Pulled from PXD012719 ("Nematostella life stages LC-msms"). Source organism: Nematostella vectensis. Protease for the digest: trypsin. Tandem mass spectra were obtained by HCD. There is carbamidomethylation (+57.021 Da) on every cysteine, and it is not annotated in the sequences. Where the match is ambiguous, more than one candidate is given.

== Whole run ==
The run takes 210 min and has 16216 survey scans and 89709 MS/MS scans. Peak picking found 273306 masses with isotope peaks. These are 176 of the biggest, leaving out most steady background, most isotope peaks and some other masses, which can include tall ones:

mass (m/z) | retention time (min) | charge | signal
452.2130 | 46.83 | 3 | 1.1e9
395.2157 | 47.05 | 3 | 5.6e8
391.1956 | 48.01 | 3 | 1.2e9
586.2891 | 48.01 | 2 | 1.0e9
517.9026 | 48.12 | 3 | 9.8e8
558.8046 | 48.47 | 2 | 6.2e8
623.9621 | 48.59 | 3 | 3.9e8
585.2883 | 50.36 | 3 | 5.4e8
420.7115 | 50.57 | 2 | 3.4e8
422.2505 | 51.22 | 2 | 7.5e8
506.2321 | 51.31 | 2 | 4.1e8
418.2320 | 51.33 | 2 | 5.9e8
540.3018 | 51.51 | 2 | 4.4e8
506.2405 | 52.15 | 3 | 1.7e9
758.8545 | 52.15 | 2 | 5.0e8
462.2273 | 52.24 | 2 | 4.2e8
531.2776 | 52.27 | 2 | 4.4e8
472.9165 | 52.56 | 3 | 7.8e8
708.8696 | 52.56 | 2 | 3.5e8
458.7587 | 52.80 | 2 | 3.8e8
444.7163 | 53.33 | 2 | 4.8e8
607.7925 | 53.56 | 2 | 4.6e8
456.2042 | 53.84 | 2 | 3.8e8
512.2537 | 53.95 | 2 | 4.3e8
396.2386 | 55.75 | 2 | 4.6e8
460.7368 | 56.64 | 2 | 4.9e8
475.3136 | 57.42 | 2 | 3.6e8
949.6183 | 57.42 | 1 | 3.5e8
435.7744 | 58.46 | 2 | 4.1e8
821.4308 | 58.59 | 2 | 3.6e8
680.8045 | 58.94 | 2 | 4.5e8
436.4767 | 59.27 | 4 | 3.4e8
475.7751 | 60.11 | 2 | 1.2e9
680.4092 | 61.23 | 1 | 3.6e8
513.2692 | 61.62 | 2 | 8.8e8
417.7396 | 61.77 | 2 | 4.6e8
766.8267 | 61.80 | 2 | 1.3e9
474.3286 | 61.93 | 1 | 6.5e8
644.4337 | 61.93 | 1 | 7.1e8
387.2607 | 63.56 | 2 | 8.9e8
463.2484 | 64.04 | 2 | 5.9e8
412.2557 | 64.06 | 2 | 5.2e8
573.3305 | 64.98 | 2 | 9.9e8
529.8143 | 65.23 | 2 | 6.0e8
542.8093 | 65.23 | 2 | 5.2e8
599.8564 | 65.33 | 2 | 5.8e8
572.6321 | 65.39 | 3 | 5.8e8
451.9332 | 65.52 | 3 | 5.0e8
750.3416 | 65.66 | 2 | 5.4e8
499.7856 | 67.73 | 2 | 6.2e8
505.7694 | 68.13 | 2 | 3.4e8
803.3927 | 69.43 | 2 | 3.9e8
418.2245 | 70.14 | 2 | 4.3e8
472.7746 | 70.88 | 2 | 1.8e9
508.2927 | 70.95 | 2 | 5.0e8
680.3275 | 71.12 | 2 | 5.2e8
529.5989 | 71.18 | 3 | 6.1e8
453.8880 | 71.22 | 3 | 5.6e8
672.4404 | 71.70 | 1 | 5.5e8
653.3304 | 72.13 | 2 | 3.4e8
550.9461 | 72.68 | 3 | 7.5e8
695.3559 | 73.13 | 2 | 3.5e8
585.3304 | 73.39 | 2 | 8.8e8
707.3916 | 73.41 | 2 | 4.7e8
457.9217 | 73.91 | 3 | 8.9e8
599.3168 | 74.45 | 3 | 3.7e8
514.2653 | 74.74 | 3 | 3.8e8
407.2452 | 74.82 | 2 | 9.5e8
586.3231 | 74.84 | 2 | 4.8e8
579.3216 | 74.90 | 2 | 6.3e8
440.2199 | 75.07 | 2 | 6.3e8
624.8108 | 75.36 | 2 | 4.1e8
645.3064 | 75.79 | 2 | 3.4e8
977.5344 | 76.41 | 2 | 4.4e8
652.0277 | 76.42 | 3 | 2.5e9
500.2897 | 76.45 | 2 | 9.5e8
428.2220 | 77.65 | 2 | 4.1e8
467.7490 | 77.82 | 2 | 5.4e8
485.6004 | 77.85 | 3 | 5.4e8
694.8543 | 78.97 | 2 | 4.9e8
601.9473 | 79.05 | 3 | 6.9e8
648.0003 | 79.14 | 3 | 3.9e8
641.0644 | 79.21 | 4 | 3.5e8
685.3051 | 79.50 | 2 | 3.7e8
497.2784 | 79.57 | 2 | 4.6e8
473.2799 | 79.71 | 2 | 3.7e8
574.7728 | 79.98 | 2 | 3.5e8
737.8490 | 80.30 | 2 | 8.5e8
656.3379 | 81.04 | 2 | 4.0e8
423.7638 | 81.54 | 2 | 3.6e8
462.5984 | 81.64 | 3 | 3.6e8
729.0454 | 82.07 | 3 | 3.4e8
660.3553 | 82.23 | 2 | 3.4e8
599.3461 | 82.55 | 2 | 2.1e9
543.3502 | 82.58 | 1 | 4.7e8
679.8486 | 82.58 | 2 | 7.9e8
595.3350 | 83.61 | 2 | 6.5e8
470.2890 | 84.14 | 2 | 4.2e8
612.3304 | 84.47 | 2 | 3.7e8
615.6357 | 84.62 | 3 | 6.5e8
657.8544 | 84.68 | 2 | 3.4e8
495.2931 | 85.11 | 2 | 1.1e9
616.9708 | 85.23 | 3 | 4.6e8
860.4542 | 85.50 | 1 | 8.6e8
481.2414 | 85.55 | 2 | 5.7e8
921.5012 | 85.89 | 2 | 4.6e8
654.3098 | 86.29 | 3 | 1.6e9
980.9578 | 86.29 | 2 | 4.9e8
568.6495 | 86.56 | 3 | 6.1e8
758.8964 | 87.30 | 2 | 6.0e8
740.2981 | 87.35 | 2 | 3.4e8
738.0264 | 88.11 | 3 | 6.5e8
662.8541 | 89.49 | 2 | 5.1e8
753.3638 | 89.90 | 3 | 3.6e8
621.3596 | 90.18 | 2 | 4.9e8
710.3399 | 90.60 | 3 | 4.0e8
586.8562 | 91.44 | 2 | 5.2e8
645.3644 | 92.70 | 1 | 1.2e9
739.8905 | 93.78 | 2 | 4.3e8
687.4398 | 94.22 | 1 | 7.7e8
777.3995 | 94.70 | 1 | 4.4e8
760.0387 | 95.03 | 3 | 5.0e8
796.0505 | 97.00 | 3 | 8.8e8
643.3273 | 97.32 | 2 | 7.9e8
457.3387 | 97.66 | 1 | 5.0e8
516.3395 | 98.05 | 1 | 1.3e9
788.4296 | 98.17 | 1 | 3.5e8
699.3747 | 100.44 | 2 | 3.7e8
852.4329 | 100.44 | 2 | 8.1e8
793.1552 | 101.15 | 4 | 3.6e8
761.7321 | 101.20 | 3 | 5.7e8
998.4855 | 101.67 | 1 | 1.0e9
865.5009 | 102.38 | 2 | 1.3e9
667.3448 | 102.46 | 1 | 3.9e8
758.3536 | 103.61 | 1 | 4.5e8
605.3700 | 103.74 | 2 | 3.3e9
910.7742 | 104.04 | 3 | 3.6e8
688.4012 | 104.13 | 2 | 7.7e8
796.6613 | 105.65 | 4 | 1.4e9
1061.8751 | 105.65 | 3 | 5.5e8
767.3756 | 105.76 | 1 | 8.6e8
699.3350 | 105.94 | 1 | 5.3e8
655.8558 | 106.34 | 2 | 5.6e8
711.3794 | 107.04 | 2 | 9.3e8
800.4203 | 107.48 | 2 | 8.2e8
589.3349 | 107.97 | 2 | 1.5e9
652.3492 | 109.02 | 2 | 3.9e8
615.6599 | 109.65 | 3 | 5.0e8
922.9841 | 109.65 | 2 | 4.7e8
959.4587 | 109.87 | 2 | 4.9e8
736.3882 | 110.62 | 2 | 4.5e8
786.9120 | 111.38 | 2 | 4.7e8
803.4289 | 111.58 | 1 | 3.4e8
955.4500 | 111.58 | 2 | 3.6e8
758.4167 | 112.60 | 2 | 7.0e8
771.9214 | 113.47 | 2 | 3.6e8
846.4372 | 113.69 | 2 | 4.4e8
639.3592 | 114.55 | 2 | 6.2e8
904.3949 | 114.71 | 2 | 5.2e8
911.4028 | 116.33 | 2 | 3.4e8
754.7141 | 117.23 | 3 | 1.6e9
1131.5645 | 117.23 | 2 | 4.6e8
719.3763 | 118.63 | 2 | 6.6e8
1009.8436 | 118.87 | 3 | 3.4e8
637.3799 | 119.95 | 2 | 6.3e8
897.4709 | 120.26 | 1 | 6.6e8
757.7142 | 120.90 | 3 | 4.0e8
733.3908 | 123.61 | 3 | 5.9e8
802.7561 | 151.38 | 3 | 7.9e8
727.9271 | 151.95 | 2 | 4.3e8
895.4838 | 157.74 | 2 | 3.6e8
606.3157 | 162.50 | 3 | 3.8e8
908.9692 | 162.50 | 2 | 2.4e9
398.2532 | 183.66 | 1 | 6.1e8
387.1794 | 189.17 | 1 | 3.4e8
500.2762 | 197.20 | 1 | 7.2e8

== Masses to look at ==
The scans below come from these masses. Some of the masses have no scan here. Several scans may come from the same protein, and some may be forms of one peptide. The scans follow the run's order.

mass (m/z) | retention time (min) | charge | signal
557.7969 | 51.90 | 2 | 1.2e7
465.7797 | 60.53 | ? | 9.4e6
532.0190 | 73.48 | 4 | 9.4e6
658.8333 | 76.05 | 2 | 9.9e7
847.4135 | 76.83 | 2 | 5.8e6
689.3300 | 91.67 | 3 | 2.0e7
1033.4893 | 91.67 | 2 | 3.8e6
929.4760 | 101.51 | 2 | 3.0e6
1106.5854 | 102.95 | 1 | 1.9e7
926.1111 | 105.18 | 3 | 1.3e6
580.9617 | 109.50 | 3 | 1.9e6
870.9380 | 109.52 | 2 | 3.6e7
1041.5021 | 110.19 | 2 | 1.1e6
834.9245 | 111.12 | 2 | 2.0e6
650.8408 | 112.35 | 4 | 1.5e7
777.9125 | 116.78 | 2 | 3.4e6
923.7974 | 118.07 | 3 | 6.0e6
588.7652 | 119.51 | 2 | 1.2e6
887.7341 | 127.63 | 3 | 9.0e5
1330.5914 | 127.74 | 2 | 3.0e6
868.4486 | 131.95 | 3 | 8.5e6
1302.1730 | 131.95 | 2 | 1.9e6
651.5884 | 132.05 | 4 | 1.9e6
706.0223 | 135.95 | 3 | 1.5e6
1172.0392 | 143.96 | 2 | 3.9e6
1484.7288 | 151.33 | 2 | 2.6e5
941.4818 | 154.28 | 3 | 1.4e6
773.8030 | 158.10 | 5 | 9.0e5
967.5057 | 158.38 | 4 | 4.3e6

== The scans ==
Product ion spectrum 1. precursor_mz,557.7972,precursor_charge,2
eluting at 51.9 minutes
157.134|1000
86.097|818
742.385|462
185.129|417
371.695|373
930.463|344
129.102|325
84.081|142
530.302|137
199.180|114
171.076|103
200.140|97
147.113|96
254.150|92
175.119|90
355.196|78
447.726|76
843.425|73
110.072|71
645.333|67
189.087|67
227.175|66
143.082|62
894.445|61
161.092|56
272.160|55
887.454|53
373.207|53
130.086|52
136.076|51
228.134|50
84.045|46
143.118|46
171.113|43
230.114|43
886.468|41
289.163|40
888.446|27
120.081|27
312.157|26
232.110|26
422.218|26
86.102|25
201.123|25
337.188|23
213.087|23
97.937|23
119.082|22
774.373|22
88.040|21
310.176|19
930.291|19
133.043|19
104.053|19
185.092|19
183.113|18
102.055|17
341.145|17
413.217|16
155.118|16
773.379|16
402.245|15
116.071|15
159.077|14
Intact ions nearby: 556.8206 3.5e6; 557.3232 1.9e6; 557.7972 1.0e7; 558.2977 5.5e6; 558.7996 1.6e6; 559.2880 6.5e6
Fragment assignments: 84.045 imm(Q-NH3) | 86.097 imm(L/I) | 88.040 imm(D) | 157.134 a2 | 161.092 int(ST-CO) | 171.076 int(ST-H2O) | 175.119 y1 | 183.113 int(IS-H2O) | 185.092 int(PD-CO) | 185.129 b2 | 189.087 int(ST) | 200.140 int(IN-CO) | 201.123 int(IS) | 213.087 int(PD) | 228.134 int(IN) | 254.150 b3-H2O | 272.160 b3 | 289.163 y2 | 341.145 int(PDQ) | 355.196 b4-H2O | 371.695 y6(2+) | 373.207 b4 | 402.245 y3 | 413.217 y7-H2O(2+) | 422.218 y7(2+) | 530.302 y4 | 645.333 y5 | 742.385 y6 | 843.425 y7 | 930.463 y8
Candidates:
1. AISTPDQINR (almost certain)

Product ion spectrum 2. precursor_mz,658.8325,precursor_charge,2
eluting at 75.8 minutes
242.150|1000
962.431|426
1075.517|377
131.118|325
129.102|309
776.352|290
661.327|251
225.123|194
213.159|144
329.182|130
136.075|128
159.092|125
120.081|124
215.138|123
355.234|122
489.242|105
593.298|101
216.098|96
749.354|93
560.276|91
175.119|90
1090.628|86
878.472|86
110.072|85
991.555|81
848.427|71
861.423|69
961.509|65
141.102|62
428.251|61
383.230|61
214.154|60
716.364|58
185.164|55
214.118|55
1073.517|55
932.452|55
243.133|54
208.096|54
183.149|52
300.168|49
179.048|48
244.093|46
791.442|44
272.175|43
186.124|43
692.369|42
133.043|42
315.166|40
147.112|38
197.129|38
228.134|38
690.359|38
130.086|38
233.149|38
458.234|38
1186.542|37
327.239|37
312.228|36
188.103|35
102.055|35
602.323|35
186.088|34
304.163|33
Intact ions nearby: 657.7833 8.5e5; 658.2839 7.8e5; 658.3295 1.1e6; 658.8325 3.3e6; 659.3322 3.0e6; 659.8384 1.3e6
Fragment assignments: 102.055 imm(E) | 159.092 imm(W) | 175.119 y1 | 186.088 int(GQ) | 214.154 a2 | 225.123 b2-NH3 | 242.150 b2 | 272.175 int(IW-CO) | 300.168 int(IW) | 304.163 y2 | 327.239 a3 | 355.234 b3 | 489.242 y4 | 560.276 y5 | 661.327 y6 | 776.352 y7 | 962.431 y8 | 1075.517 y9 | 1186.542 y10-NH3
Candidates:
1. LQIWDTAGQER (more likely than not)
2. LQLWDTAGQER (less likely)

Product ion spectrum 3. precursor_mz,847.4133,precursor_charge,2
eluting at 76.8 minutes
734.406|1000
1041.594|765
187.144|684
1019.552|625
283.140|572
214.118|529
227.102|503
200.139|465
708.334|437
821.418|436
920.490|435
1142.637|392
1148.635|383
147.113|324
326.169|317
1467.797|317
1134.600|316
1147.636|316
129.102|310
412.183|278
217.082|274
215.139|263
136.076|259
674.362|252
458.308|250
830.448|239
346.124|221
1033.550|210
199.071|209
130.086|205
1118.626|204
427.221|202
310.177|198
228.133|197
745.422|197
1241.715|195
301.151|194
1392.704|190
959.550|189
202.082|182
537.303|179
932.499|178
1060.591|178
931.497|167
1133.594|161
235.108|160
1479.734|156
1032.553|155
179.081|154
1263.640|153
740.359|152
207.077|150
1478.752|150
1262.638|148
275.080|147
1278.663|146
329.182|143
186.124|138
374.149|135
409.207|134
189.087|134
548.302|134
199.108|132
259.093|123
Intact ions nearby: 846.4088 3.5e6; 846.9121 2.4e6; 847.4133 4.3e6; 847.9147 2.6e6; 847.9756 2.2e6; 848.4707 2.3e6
Fragment assignments: 129.102 y1-H2O | 130.086 y1-NH3 | 147.113 y1 | 548.302 y5 | 708.334 y6 | 821.418 y7 | 920.490 y8 | 1019.552 y9 | 1118.626 y10 | 1278.663 y11 | 1392.704 y12
Candidates:
1. SDVNCVVVLCSTNVK (almost certain)
Apparently also in the isolation window: TINSESTITTADIVAR [z=2] - 215.139 b2 | 329.182 b3 | 458.308 y4 | 745.422 y7 | 959.550 y9 | 1147.636 y11

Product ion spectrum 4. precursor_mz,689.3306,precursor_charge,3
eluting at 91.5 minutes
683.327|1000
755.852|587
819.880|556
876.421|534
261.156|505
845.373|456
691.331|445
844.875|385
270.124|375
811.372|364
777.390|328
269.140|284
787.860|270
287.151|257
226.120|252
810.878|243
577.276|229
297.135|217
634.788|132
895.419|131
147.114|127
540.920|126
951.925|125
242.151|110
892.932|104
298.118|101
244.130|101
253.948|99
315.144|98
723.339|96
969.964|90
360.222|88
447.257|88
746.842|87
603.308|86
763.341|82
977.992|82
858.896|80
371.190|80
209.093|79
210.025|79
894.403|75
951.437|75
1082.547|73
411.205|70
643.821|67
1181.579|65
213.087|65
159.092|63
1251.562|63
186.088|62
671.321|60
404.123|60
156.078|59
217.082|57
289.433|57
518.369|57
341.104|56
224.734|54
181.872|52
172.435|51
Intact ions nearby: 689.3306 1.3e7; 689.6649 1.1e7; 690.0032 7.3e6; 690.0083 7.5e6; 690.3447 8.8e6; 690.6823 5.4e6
Fragment assignments: 147.114 y1 | 159.092 imm(W) | 242.151 int(LQ) | 244.130 y2-NH3 | 261.156 y2 | 287.151 a2 | 297.135 b2-H2O | 298.118 b2-NH3 | 315.144 b2 | 360.222 y3 | 371.190 int(LQE) | 404.123 int(CEN) | 411.205 b3-NH3 | 577.276 y9(2+) | 603.308 y5 | 634.788 y10(2+) | 683.327 parent-H2O(3+) | 691.331 y11(2+) | 723.339 b11-H2O(2+) | 746.842 y12-H2O(2+) | 755.852 y12(2+) | 763.341 y6 | 787.860 b12-H2O(2+) | 810.878 y13-H2O(2+) | 811.372 y13-NH3(2+) | 819.880 y13(2+) | 844.875 b13-H2O(2+) | 845.373 b13-NH3(2+) | 876.421 y14(2+) | 894.403 b14-H2O(2+) | 951.437 b15-H2O(2+) | 951.925 b15-NH3(2+)
Candidates:
1. QWLQEIDRYACENVNK (almost certain)

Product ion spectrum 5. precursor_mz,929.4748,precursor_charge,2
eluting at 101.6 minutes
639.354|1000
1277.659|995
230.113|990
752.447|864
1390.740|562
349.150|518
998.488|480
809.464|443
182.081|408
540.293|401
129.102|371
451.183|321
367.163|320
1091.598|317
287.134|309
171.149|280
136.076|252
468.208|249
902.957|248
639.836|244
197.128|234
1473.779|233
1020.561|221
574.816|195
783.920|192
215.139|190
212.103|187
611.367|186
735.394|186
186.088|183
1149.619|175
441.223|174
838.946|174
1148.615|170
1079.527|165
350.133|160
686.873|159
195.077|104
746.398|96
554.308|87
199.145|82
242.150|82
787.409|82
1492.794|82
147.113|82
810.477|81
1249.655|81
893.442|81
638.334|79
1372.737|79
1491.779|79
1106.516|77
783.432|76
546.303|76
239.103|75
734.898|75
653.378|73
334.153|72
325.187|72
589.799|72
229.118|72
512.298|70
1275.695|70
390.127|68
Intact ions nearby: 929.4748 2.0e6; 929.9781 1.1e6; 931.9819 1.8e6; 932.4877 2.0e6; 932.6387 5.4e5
Fragment assignments: 136.076 imm(Y) | 171.149 a2 | 182.081 y1 | 186.088 int(NA) | 197.128 int(IT-H2O) | 199.145 b2 | 212.103 int(PN) | 215.139 int(IT) | 230.113 int(TQ) | 239.103 y2 | 287.134 int(TQG) | 349.150 y3-H2O | 350.133 y3-NH3 | 367.163 y3 | 441.223 int(VGFH) | 451.183 y4-NH3 | 468.208 y4 | 512.298 a5 | 540.293 b5 | 546.303 b11(2+) | 574.816 b12(2+) | 611.367 a6 | 639.354 b6 | 686.873 b14-H2O(2+) | 746.398 b15(2+) | 752.447 b7 | 809.464 b8 | 838.946 b17(2+) | 1020.561 b10 | 1091.598 b11 | 1106.516 y11 | 1148.615 b12 | 1149.619 b12 M+1 | 1277.659 b13 | 1372.737 b14-H2O | 1390.740 b14 | 1473.779 b15-H2O | 1491.779 b15 | 1492.794 b15 M+1
Candidates:
1. VVGFHVLGPNAGEITQGY (almost certain)

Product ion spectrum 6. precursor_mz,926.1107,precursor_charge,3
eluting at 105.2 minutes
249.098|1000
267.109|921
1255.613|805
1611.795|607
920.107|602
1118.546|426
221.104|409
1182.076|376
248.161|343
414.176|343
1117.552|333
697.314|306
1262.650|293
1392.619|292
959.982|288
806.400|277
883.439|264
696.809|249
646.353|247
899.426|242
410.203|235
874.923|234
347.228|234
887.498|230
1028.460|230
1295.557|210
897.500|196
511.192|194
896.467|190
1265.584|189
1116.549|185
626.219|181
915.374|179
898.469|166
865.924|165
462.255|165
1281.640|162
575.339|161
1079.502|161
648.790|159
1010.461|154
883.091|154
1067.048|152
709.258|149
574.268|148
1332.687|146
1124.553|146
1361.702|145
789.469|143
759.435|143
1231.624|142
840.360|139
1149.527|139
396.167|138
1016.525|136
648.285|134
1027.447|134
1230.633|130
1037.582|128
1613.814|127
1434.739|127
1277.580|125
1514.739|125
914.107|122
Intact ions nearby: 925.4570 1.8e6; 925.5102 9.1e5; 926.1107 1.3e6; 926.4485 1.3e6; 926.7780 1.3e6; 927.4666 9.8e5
Fragment assignments: 248.161 y2 | 249.098 b2-H2O | 267.109 b2 | 347.228 y3 | 396.167 b3-H2O | 414.176 b3 | 462.255 y4 | 511.192 b4-H2O | 575.339 y5 | 626.219 b5-H2O | 789.469 y7 | 806.400 y14(2+) | 840.360 b7-H2O | 865.924 y15-H2O(2+) | 874.923 y15(2+) | 883.091 y23(3+) | 915.374 b8 | 920.107 parent-H2O(3+) | 959.982 y17(2+) | 1010.461 b9-H2O | 1016.525 y18(2+) | 1028.460 b9 | 1037.582 y9 | 1067.048 y19(2+) | 1124.553 y20(2+) | 1182.076 y21(2+) | 1255.613 y22(2+) | 1514.739 y13 | 1611.795 y14
Candidates:
1. EHFDDTIGIHPTCSETFTLLDVTK (almost certain)

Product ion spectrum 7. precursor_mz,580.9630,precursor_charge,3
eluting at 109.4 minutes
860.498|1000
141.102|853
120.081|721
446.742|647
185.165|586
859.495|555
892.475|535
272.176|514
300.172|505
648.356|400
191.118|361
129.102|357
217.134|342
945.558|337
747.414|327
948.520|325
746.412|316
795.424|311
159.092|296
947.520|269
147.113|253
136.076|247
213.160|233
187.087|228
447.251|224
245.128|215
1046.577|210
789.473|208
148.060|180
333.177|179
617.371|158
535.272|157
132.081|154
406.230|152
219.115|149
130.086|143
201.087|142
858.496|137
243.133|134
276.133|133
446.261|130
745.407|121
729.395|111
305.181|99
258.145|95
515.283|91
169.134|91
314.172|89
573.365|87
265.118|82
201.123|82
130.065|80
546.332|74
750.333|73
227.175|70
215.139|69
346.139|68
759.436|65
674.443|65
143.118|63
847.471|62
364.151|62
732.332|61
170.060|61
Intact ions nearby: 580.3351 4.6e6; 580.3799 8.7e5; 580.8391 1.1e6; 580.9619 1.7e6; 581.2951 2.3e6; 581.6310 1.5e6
Fragment assignments: 120.081 imm(F) | 129.102 y1-H2O | 130.086 y1-NH3 | 136.076 imm(Y) | 147.113 y1 | 201.123 y2-NH3 | 258.145 int(SLG) | 265.118 a2 | 305.181 y3 | 346.139 b3-H2O | 364.151 b3 | 406.230 y4 | 446.742 y8(2+) | 535.272 y5 | 648.356 y6 | 750.333 b7 | 795.424 y7 | 892.475 y8
Candidates:
1. EYAESLGVPFLETSAK (almost certain)

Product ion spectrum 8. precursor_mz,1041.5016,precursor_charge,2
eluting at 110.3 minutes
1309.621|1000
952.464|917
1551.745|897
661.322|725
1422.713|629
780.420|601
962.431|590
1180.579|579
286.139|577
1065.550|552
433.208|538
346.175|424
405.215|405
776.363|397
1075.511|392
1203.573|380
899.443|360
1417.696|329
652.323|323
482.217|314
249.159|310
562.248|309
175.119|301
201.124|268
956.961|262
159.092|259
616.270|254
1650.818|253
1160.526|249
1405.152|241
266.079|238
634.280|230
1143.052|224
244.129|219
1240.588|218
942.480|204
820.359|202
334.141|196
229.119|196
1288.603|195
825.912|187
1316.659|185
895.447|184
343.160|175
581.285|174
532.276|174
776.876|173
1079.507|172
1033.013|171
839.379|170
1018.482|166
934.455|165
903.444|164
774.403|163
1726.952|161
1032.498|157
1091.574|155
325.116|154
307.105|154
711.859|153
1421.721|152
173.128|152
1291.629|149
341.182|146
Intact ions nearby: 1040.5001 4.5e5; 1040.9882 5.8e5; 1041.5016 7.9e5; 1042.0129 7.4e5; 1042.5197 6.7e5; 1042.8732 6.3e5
Fragment assignments: 159.092 imm(W) | 175.119 y1 | 201.124 a2 | 229.119 b2 | 286.139 b3 | 661.322 y6 | 776.363 y7 | 962.431 y8 | 1032.498 parent-H2O(2+) | 1075.511 y9 | 1203.573 y10 | 1288.603 b11-H2O | 1316.659 y11 | 1417.696 y12
Candidates:
1. LDGESYTLQIWDTAGQER (highly likely)

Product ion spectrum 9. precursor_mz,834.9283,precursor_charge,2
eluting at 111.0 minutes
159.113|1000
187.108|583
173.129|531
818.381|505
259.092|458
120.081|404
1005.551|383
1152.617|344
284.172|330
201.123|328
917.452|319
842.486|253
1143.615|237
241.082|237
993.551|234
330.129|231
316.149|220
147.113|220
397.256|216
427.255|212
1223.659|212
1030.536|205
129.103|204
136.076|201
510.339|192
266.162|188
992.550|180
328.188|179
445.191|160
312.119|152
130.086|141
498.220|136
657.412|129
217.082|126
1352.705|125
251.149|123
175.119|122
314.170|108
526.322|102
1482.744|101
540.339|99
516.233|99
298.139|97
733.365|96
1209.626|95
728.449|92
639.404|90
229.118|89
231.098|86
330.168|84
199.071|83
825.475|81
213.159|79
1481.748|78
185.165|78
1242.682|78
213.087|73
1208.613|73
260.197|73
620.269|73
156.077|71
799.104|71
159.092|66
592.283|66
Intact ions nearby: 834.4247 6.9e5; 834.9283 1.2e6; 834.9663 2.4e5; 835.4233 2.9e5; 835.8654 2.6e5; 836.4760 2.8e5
Fragment assignments: 120.081 imm(F) | 129.103 y1-H2O | 130.086 y1-NH3 | 136.076 imm(Y) | 147.113 y1 | 159.113 a2 | 187.108 b2 | 201.123 int(VE-CO) | 229.118 int(VE) | 231.098 int(EE-CO) | 241.082 int(EE-H2O) | 251.149 int(LH) | 259.092 int(EE) | 266.162 y2-H2O | 284.172 y2 | 298.139 b3-H2O | 312.119 int(EEA-H2O) | 316.149 b3 | 330.129 int(EEA) | 397.256 y3 | 445.191 b4 | 498.220 b5-H2O | 510.339 y4 | 516.233 b5 | 657.412 y5 | 728.449 y6 | 825.475 y7-NH3 | 842.486 y7 | 1005.551 y8 | 1152.617 y9 | 1223.659 y10 | 1352.705 y11 | 1481.748 y12 | 1482.744 y12 M+1
Candidates:
1. SVEEAFYNAFLLHK isolated at M+1 (almost certain)

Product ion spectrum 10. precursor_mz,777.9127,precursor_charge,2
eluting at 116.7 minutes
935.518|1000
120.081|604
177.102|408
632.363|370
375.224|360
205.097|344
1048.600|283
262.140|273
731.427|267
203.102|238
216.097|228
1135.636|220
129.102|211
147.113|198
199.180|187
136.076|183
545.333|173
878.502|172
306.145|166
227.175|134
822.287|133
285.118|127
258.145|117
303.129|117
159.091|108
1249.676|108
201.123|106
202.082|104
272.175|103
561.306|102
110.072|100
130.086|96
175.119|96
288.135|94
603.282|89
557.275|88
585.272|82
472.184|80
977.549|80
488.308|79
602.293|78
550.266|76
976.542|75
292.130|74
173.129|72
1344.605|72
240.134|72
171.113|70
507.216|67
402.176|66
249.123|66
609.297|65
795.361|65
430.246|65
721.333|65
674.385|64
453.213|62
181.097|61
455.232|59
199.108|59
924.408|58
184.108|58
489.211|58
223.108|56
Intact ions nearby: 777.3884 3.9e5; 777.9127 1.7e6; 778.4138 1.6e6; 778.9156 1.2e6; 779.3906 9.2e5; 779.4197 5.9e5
Fragment assignments: 120.081 imm(F) | 129.102 y1-H2O | 130.086 y1-NH3 | 147.113 y1 | 171.113 int(LG) | 173.129 int(SL-CO) | 177.102 a2 | 199.180 int(II-CO) | 201.123 int(SL) | 202.082 int(NS) | 205.097 b2 | 216.097 int(TN) | 227.175 int(II) | 240.134 int(SLG-H2O) | 249.123 int(FT) | 258.145 int(SLG) | 262.140 y2 | 285.118 int(TNS-H2O) | 288.135 b3-H2O | 303.129 int(TNS) | 306.145 b3 | 375.224 y3 | 402.176 b4-H2O | 488.308 y4 | 489.211 b5-H2O | 507.216 b5 | 545.333 y5 | 602.293 b6-H2O | 603.282 b6-NH3 | 632.363 y6 | 731.427 y7 | 878.502 y8 | 935.518 y9 | 1048.600 y10 | 1135.636 y11 | 1249.676 y12
Candidates:
1. GFTNSLGFVSGIIDK (almost certain)

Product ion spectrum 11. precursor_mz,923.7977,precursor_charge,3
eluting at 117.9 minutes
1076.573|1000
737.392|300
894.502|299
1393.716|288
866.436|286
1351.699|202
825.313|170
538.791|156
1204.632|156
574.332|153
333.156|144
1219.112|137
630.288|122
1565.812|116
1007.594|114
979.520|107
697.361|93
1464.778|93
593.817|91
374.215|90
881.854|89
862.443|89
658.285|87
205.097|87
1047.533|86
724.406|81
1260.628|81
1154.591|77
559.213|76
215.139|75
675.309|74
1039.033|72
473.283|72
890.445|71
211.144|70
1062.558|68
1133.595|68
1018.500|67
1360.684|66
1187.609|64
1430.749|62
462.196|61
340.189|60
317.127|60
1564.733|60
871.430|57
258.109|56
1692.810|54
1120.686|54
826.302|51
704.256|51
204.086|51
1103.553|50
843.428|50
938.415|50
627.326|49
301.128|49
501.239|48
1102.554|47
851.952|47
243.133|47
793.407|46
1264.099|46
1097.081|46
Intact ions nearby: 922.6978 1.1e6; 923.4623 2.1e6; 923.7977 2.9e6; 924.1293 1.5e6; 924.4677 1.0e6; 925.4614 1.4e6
Fragment assignments: 205.097 b2 | 211.144 int(PL) | 215.139 int(TL) | 243.133 int(LE) | 258.109 int(QE) | 301.128 int(YH) | 333.156 b3 | 340.189 int(PLE) | 374.215 y3 | 462.196 b4 | 473.283 y4 | 538.791 y9(2+) | 559.213 b5-NH3 | 574.332 y5 | 593.817 y10-H2O(2+) | 658.285 b6-NH3 | 675.309 b6 | 737.392 y6 | 843.428 y14-NH3(2+) | 851.952 y14(2+) | 866.436 y7 | 979.520 y8 | 1039.033 y17-NH3(2+) | 1047.533 y17(2+) | 1076.573 y9 | 1097.081 y18(2+) | 1187.609 y10-NH3 | 1204.632 y10 | 1351.699 y11 | 1464.778 y12 | 1564.733 b13 | 1692.810 b14
Candidates:
1. FGQENVEVYHTLFQPLEYTVAQR isolated at M+1 (almost certain)

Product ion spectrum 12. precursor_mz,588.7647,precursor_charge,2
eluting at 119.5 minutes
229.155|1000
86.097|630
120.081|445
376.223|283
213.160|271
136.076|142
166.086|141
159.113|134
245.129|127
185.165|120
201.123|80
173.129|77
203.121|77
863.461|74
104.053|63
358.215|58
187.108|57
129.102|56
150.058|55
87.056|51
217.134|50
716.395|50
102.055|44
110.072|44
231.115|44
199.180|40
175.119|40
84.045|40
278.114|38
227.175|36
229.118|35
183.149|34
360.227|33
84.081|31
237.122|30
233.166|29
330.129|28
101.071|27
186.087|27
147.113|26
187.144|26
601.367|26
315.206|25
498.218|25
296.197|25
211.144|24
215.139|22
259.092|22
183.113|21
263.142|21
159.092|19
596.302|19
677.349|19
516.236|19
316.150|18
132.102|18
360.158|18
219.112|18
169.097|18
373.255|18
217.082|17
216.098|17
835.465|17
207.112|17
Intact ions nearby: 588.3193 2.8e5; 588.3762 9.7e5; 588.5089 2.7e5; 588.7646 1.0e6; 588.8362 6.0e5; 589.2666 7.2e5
Fragment assignments: 84.045 imm(E-H2O) | 87.056 imm(N) | 102.055 imm(E) | 120.081 imm(F) | 136.076 imm(Y) | 159.113 a2 | 166.086 y1 | 169.097 b2-H2O | 187.108 b2 | 219.112 y2-H2O | 237.122 y2 | 316.150 b3 | 498.218 b5-H2O
Candidates:
1. SVEEAFYNAF (more likely than not)

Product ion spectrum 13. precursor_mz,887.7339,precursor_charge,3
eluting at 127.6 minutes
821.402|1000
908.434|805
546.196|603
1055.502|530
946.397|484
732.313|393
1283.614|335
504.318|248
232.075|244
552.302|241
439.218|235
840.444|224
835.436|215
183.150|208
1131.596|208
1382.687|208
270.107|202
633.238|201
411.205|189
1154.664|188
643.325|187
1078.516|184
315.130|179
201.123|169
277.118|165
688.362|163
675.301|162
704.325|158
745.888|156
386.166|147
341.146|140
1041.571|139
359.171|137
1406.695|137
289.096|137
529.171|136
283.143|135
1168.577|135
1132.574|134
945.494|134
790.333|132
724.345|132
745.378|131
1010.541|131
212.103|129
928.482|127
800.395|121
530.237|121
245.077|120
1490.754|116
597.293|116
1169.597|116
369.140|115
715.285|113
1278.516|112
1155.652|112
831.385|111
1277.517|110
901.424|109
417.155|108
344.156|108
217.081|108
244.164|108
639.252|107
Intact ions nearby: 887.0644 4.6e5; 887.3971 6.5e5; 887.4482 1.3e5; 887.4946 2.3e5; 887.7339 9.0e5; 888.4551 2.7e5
Fragment assignments: 232.075 b2 | 270.107 int(PGD) | 289.096 int(CQ) | 315.130 int(QGE) | 359.171 int(PFN) | 411.205 y7(2+) | 417.155 b4 | 439.218 y3 | 529.171 b5-NH3 | 546.196 b5 | 552.302 y4 | 675.301 int(PGDLYE) | 724.345 y6 | 732.313 int(PFNCNV) | 821.402 y7 | 908.434 y8 | 1055.502 y9 | 1168.577 y10 | 1283.614 y11 | 1382.687 y12
Candidates:
1. ACQGEPFNCNVVDLFSPGDLYEK isolated at M+2 (almost certain)

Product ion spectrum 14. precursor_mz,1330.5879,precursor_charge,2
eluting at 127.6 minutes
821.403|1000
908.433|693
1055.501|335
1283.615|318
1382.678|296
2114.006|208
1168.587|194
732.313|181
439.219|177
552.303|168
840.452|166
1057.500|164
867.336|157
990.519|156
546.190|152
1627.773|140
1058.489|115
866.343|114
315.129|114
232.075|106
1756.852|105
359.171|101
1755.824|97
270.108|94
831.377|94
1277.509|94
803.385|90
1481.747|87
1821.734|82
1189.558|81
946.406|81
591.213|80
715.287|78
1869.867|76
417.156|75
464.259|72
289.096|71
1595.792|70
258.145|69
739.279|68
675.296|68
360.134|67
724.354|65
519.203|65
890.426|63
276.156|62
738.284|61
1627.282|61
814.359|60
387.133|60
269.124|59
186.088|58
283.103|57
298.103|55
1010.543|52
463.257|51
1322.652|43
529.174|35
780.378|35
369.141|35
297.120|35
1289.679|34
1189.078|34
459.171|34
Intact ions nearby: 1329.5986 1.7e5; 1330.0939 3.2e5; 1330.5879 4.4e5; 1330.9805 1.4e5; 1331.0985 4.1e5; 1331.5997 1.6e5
Fragment assignments: 186.088 int(QG) | 232.075 b2 | 258.145 y2-H2O | 270.108 int(PGD) | 276.156 y2 | 289.096 int(CQ) | 297.120 int(QGE-H2O) | 315.129 int(QGE) | 359.171 int(PFN) | 360.134 b3 | 417.156 b4 | 439.219 y3 | 519.203 int(PFNC) | 529.174 b5-NH3 | 546.190 b5 | 552.303 y4 | 675.296 int(PGDLYE) | 724.354 y6 | 732.313 int(PFNCNV) | 803.385 y7-H2O | 821.403 y7 | 890.426 y8-H2O | 908.433 y8 | 1055.501 y9 | 1057.500 y18(2+) | 1168.587 y10 | 1277.509 b11 | 1283.615 y11 | 1382.678 y12 | 1481.747 y13 | 1595.792 y14 | 1755.824 y15 | 1821.734 b16-NH3 | 1869.867 y16 | 2114.006 y18
Candidates:
1. ACQGEPFNCNVVDLFSPGDLYEK isolated at M+1 (almost certain)

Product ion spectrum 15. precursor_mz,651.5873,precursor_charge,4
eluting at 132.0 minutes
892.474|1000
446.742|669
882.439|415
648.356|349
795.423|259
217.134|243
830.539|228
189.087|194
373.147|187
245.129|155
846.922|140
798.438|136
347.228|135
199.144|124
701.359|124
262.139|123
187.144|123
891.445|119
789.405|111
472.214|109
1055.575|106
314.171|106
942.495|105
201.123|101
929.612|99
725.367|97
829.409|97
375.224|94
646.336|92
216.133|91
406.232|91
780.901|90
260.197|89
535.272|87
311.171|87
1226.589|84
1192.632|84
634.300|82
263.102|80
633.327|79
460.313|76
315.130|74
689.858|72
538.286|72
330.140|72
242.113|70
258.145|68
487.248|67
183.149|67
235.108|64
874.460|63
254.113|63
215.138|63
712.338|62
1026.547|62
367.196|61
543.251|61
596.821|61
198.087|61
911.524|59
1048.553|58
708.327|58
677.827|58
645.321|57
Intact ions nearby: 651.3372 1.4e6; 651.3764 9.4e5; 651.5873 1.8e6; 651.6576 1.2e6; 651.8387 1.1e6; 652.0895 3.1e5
Fragment assignments: 199.144 b2 | 201.123 y2-NH3 | 258.145 int(SLG) | 314.171 b3 | 406.232 y4 | 446.742 y8(2+) | 487.248 b9-H2O(2+) | 535.272 y5 | 645.321 b6-H2O | 648.356 y6 | 677.827 b12(2+) | 712.338 b13-H2O(2+) | 795.423 y7 | 846.922 b16-H2O(2+) | 874.460 y8-H2O | 892.474 y8
Candidates:
1. VVDFTTAKEYAESLGVPFLETSAK isolated at M+1 (highly likely)

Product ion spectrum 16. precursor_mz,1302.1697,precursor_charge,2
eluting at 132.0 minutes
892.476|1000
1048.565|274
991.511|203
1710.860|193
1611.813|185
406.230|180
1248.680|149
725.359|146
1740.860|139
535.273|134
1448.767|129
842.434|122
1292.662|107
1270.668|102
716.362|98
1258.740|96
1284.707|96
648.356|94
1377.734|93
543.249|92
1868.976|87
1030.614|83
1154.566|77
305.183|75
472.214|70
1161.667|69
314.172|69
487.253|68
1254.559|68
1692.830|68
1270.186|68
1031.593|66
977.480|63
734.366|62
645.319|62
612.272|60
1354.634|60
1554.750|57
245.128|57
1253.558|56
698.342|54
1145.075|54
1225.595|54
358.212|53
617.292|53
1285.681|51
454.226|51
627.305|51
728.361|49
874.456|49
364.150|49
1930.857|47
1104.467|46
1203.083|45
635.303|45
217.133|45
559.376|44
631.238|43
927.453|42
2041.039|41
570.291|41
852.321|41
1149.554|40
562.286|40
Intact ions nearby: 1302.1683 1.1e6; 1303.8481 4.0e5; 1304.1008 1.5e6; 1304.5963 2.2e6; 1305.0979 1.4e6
Fragment assignments: 217.133 int(PF-CO) | 245.128 int(PF) | 305.183 y3 | 314.172 b3 | 358.212 int(PFL) | 364.150 int(DFT) | 406.230 y4 | 487.253 int(PFLE) | 535.273 y5 | 562.286 b5 | 645.319 b6-H2O | 648.356 y6 | 716.362 b7-H2O | 734.366 b7 | 874.456 y8-H2O | 892.476 y8 | 991.511 b9 | 1048.565 y10 | 1145.075 y21(2+) | 1154.566 b10 | 1161.667 y11 | 1225.595 b11 | 1248.680 y12 | 1292.662 parent-H2O(2+) | 1354.634 b12 | 1377.734 y13 | 1448.767 y14 | 1554.750 b14 | 1611.813 b15 | 1692.830 b16-H2O | 1710.860 b16 | 1740.860 y16 | 1868.976 y17 | 2041.039 y19
Candidates:
1. VVDFTTAKEYAESLGVPFLETSAK isolated at M+1 (almost certain)

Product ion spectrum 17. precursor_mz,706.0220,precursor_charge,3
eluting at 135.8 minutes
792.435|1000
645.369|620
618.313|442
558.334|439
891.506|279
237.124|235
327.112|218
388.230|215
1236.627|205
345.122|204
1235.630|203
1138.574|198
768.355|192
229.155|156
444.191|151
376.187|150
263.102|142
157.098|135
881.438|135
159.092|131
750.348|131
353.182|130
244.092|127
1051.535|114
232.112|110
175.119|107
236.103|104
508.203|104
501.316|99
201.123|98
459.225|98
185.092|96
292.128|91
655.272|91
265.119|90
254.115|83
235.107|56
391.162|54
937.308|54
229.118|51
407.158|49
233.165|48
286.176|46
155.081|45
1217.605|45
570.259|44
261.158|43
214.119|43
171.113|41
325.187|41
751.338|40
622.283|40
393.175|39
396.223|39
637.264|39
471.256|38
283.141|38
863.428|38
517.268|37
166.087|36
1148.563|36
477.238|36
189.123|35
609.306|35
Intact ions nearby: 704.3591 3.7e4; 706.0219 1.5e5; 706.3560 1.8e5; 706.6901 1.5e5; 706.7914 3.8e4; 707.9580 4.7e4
Fragment assignments: 157.098 int(GV) | 171.113 int(GL) | 175.119 y1 | 185.092 int(PS) | 214.119 int(GGV) | 233.165 int(FL-CO) | 235.107 int(FS) | 237.124 a2 | 244.092 int(QD) | 261.158 int(FL) | 263.102 int(DF) | 265.119 b2 | 292.128 int(YQ) | 327.112 int(PSC-H2O) | 345.122 int(PSC) | 376.187 int(DFL) | 388.230 y4 | 391.162 int(QDF) | 393.175 b3 | 407.158 int(YQD) | 444.191 int(PSCV) | 501.316 y5 | 508.203 b4 | 517.268 y10-H2O(2+) | 558.334 y6 | 609.306 y12-H2O(2+) | 618.313 y12(2+) | 637.264 b5-H2O | 645.369 y7 | 655.272 b5 | 750.348 b6-H2O | 751.338 b6-NH3 | 768.355 b6 | 792.435 y8 | 863.428 b7-H2O | 881.438 b7 | 891.506 y9 | 1051.535 y10 | 1138.574 y11 | 1217.605 y12-H2O | 1235.630 y12 | 1236.627 y12 M+1
Candidates:
1. TYQDFLIPSCVFSGLGGVR (almost certain)

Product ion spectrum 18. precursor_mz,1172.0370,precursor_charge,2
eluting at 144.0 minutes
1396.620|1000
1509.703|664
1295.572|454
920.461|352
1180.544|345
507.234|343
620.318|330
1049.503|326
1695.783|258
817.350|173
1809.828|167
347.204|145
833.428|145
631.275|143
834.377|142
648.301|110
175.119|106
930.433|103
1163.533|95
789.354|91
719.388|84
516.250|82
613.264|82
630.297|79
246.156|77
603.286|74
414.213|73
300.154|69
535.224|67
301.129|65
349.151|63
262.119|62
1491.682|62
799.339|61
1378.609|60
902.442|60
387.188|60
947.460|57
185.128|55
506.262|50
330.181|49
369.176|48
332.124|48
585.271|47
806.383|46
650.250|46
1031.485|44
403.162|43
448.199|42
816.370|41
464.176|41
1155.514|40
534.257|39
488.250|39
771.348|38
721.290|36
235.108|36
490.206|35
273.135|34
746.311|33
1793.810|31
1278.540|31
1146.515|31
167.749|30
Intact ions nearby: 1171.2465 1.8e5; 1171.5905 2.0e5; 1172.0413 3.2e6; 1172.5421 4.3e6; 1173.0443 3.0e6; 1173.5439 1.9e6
Fragment assignments: 175.119 y1 | 185.128 b2 | 235.108 int(SF) | 246.156 y2 | 262.119 int(FN) | 273.135 int(NW-CO) | 300.154 b3 | 301.129 int(NW) | 330.181 y3-NH3 | 347.204 y3 | 349.151 int(SFN) | 369.176 b4-H2O | 387.188 b4 | 414.213 int(NWL) | 448.199 int(FNW) | 464.176 int(DSFN) | 490.206 y4-NH3 | 506.262 a5 | 507.234 y4 | 516.250 b5-H2O | 534.257 b5 | 603.286 y5-NH3 | 620.318 y5 | 631.275 b6-NH3 | 648.301 b6 | 719.388 y6 | 806.383 a7 | 816.370 b7-H2O | 817.350 b7-NH3 | 833.428 y7 | 834.377 b7 | 920.461 y8 | 930.433 b8-NH3 | 947.460 b8 | 1031.485 b9-NH3 | 1049.503 y9 | 1146.515 b10-NH3 | 1163.533 b10 | 1180.544 y10 | 1278.540 y11-NH3 | 1295.572 y11 | 1378.609 y12-H2O | 1396.620 y12 | 1491.682 y13-H2O | 1509.703 y13 | 1695.783 y14 | 1809.828 y15
Candidates:
1. LADSFNWLTDMESNVLCTAR (almost certain)

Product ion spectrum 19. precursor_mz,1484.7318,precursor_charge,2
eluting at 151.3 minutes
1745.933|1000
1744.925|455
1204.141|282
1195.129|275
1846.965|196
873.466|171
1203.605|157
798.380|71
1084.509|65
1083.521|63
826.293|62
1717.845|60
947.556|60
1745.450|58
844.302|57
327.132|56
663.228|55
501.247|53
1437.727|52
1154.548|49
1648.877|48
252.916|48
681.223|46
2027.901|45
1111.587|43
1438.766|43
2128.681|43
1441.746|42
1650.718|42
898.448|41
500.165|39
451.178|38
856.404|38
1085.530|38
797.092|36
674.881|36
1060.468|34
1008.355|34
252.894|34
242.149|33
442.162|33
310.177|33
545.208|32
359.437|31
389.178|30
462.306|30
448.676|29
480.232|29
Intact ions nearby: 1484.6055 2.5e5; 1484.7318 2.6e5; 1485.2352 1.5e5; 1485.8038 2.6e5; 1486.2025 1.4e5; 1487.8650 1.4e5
Fragment assignments: 242.149 int(LAG) | 310.177 y2 | 442.162 int(DYY) | 500.165 b5-H2O | 663.228 b6-H2O | 681.223 b6 | 798.380 y7 | 826.293 b7-H2O | 844.302 b7 | 1083.521 y10 | 1154.548 y11 | 1437.727 y14 | 1744.925 y17 | 1745.933 y17 M+1
Candidates:
1. ATDDDYYYLTPPLGLLAGEVSAGCLYK isolated at M+3 (highly likely)

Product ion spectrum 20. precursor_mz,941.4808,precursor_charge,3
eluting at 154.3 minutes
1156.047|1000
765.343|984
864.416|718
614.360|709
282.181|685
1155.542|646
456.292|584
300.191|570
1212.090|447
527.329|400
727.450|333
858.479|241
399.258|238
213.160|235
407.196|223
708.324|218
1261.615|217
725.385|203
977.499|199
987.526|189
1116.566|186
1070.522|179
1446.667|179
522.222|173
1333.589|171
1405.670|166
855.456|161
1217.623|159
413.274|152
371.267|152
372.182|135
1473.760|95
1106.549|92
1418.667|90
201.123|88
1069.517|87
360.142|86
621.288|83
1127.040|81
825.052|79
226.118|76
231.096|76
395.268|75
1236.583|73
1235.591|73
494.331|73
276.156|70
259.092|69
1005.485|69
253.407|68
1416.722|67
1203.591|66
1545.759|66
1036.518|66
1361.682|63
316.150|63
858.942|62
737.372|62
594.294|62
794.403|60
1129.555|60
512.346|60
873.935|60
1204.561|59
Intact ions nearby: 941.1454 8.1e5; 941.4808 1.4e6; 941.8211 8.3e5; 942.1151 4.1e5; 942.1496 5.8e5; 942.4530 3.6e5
Fragment assignments: 201.123 int(SI) | 213.160 int(IV) | 231.096 int(EE-CO) | 259.092 int(EE) | 276.156 y2 | 282.181 b3-H2O | 300.191 b3 | 371.267 a4 | 399.258 b4 | 407.196 y3 | 413.274 int(SIVL) | 494.331 b5-H2O | 512.346 b5 | 522.222 y4 | 621.288 y5 | 708.324 y6 | 737.372 b13(2+) | 765.343 y7 | 864.416 y8 | 977.499 y9 | 1069.517 y18(2+) | 1106.549 y10 | 1127.040 y19(2+) | 1155.542 y20(2+) | 1156.047 y20(2+) M+1 | 1203.591 y21-NH3(2+) | 1212.090 y21(2+) | 1235.591 y11 | 1261.615 y22(2+) | 1361.682 y24(2+) | 1473.760 b13
Candidates:
1. VSIVLGDEVFREELEEIVGSVDMEK isolated at M+1 (almost certain)

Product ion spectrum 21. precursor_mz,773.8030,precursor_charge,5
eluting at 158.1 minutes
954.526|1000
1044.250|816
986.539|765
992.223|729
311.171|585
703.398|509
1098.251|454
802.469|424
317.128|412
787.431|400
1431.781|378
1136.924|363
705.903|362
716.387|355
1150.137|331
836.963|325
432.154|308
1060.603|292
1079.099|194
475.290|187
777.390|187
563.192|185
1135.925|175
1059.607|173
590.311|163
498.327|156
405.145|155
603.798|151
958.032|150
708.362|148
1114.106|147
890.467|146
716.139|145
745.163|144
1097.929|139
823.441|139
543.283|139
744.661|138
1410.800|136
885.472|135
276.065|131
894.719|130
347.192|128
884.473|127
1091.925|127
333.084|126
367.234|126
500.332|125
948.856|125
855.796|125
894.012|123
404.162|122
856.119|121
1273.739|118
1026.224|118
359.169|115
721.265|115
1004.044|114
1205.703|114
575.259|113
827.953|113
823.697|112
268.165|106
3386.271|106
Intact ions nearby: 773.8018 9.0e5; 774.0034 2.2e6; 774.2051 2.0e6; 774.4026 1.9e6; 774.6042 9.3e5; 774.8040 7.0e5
Fragment assignments: 268.165 y7(3+) | 276.065 int(DC) | 311.171 b4-H2O | 317.128 int(CGV) | 333.084 int(DCG) | 347.192 y3 | 367.234 int(GVLP) | 405.145 int(SAMD) | 432.154 int(DCGV) | 475.290 y4 | 575.259 b6 | 590.311 y5 | 703.398 y6 | 705.903 y13(2+) | 787.431 y14(2+) | 802.469 y7 | 827.953 y15-H2O(2+) | 836.963 y15(2+) | 884.473 y25(3+) | 954.526 y27(3+) | 958.032 y17(2+) | 986.539 y18(2+) | 992.223 y28(3+) | 1044.250 y30(3+) | 1059.607 y10 | 1114.106 y21(2+) | 1135.925 y32(3+) | 1273.739 y12 | 1410.800 y13
Candidates:
1. AVSAMDCGVLPISHEAAAIGEIVYHTLGSIVLDKAEK (almost certain)

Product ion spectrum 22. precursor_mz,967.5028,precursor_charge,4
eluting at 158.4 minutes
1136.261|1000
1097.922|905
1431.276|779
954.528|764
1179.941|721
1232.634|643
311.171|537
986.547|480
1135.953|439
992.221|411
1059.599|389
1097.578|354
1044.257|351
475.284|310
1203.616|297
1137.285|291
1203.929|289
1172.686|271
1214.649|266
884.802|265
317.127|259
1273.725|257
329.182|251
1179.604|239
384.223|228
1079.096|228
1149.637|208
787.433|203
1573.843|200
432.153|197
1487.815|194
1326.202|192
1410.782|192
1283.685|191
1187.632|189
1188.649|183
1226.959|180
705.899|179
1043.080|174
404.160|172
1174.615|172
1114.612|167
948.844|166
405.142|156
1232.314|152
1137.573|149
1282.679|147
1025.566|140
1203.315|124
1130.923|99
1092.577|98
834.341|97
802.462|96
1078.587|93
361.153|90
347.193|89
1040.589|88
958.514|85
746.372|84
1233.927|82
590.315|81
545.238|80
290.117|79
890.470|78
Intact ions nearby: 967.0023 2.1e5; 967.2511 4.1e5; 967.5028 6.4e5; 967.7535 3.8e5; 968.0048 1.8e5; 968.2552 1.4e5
Fragment assignments: 290.117 int(SAM) | 311.171 b4-H2O | 317.127 int(CGV) | 329.182 b4 | 347.193 y3 | 405.142 int(SAMD) | 432.153 int(DCGV) | 475.284 y4 | 590.315 y5 | 705.899 y13(2+) | 787.433 y14(2+) | 802.462 y7 | 954.528 y27(3+) | 986.547 y18(2+) | 992.221 y28(3+) | 1043.080 y19(2+) | 1044.257 y30(3+) | 1059.599 y10 | 1078.587 y20(2+) | 1079.096 y20(2+) M+1 | 1092.577 b32(3+) | 1097.578 y31(3+) | 1097.922 y31(3+) M+1 | 1130.923 b33(3+) | 1137.573 b23-H2O(2+) | 1149.637 y22(2+) | 1172.686 y11 | 1179.604 y33(3+) | 1179.941 y33(3+) M+1 | 1232.314 y35(3+) | 1273.725 y12 | 1282.679 y24(2+) | 1326.202 y25(2+) | 1410.782 y13 | 1431.276 y27(2+) | 1487.815 y28(2+) | 1573.843 y14
Candidates:
1. AVSAMDCGVLPISHEAAAIGEIVYHTLGSIVLDKAEK isolated at M+2 (almost certain)

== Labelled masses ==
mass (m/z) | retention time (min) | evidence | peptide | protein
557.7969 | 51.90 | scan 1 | AISTPDQINR | Class II aldolase/adducin N-terminal domain-containing protein (A7S0I0)
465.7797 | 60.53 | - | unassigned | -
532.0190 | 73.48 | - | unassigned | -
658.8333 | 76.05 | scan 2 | LQIWDTAGQER (I or L uncertain) | Ras-related protein Rab-1A (A7S806)
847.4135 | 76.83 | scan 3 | SDVNCVVVLCSTNVK | Class II aldolase/adducin N-terminal domain-containing protein (A7S0I0)
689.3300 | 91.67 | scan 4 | QWLQEIDRYACENVNK | Ras-related protein Rab-1A (A7S806)
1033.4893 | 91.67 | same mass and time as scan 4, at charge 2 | QWLQEIDRYACENVNK | Ras-related protein Rab-1A (A7S806)
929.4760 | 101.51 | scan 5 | VVGFHVLGPNAGEITQGY | thioredoxin-disulfide reductase (NADPH) (A7SDH7)
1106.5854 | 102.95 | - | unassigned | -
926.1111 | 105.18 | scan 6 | EHFDDTIGIHPTCSETFTLLDVTK | thioredoxin-disulfide reductase (NADPH) (A7SDH7)
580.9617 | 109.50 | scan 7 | EYAESLGVPFLETSAK | Ras-related protein Rab-1A (A7S806)
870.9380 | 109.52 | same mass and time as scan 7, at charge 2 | EYAESLGVPFLETSAK | Ras-related protein Rab-1A (A7S806)
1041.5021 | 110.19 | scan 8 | LDGESYTLQIWDTAGQER | a variant or close relative of Ras-related protein Rab-1A (A7S806)
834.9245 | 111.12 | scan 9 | SVEEAFYNAFLLHK isolated at M+1 | Class II aldolase/adducin N-terminal domain-containing protein (A7S0I0)
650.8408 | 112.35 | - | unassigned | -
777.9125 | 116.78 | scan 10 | GFTNSLGFVSGIIDK | Uncharacterized protein (A7SUN8)
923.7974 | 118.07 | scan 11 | FGQENVEVYHTLFQPLEYTVAQR isolated at M+1 | thioredoxin-disulfide reductase (NADPH) (A7SDH7)
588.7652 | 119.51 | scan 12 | SVEEAFYNAF (uncertain) | Class II aldolase/adducin N-terminal domain-containing protein (A7S0I0), if the peptide is right
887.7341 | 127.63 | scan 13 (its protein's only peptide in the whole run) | ACQGEPFNCNVVDLFSPGDLYEK isolated at M+2 | Calponin-homology (CH) domain-containing protein (A7RPE5) (rests on one peptide)
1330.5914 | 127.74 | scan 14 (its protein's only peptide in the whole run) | ACQGEPFNCNVVDLFSPGDLYEK isolated at M+1 | Calponin-homology (CH) domain-containing protein (A7RPE5) (rests on one peptide)
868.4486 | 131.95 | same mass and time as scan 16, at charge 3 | VVDFTTAKEYAESLGVPFLETSAK isolated at M+1 | Ras-related protein Rab-1A (A7S806)
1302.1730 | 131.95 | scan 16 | VVDFTTAKEYAESLGVPFLETSAK isolated at M+1 | Ras-related protein Rab-1A (A7S806)
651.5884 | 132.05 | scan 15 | VVDFTTAKEYAESLGVPFLETSAK isolated at M+1 | Ras-related protein Rab-1A (A7S806)
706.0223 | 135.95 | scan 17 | TYQDFLIPSCVFSGLGGVR | Class II aldolase/adducin N-terminal domain-containing protein (A7S0I0)
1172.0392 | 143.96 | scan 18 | LADSFNWLTDMESNVLCTAR | Class II aldolase/adducin N-terminal domain-containing protein (A7S0I0)
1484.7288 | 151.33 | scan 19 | ATDDDYYYLTPPLGLLAGEVSAGCLYK isolated at M+3 | Class II aldolase/adducin N-terminal domain-containing protein (A7S0I0)
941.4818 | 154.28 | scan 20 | VSIVLGDEVFREELEEIVGSVDMEK isolated at M+1 | Class II aldolase/adducin N-terminal domain-containing protein (A7S0I0)
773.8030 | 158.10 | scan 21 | AVSAMDCGVLPISHEAAAIGEIVYHTLGSIVLDKAEK | Class II aldolase/adducin N-terminal domain-containing protein (A7S0I0)
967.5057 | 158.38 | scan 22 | AVSAMDCGVLPISHEAAAIGEIVYHTLGSIVLDKAEK isolated at M+2 | Class II aldolase/adducin N-terminal domain-containing protein (A7S0I0)

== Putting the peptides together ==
- Scans 1, 3, 9, 17, 18, 19, 20, 21 and 22: 8 peptides of Class II aldolase/adducin N-terminal domain-containing protein (NEMVEDRAFT_v1g204900, A7S0I0). These scans cover residues 133-142, 153-177, 187-205, 239-285, 318-369 and 396-409 of its 531 residues. Scan 12 may belong here too.
- Scans 2, 4, 7, 8, 15 and 16: 5 peptides of Ras-related protein Rab-1A (NEMVEDRAFT_v1g167582, A7S806) or of its close relatives.
- Scans 5, 6 and 11: 3 peptides of thioredoxin-disulfide reductase (NADPH) (NEMVEDRAFT_v1g188544, A7SDH7). These scans cover residues 490-512, 531-548 and 559-582 of its 593 residues.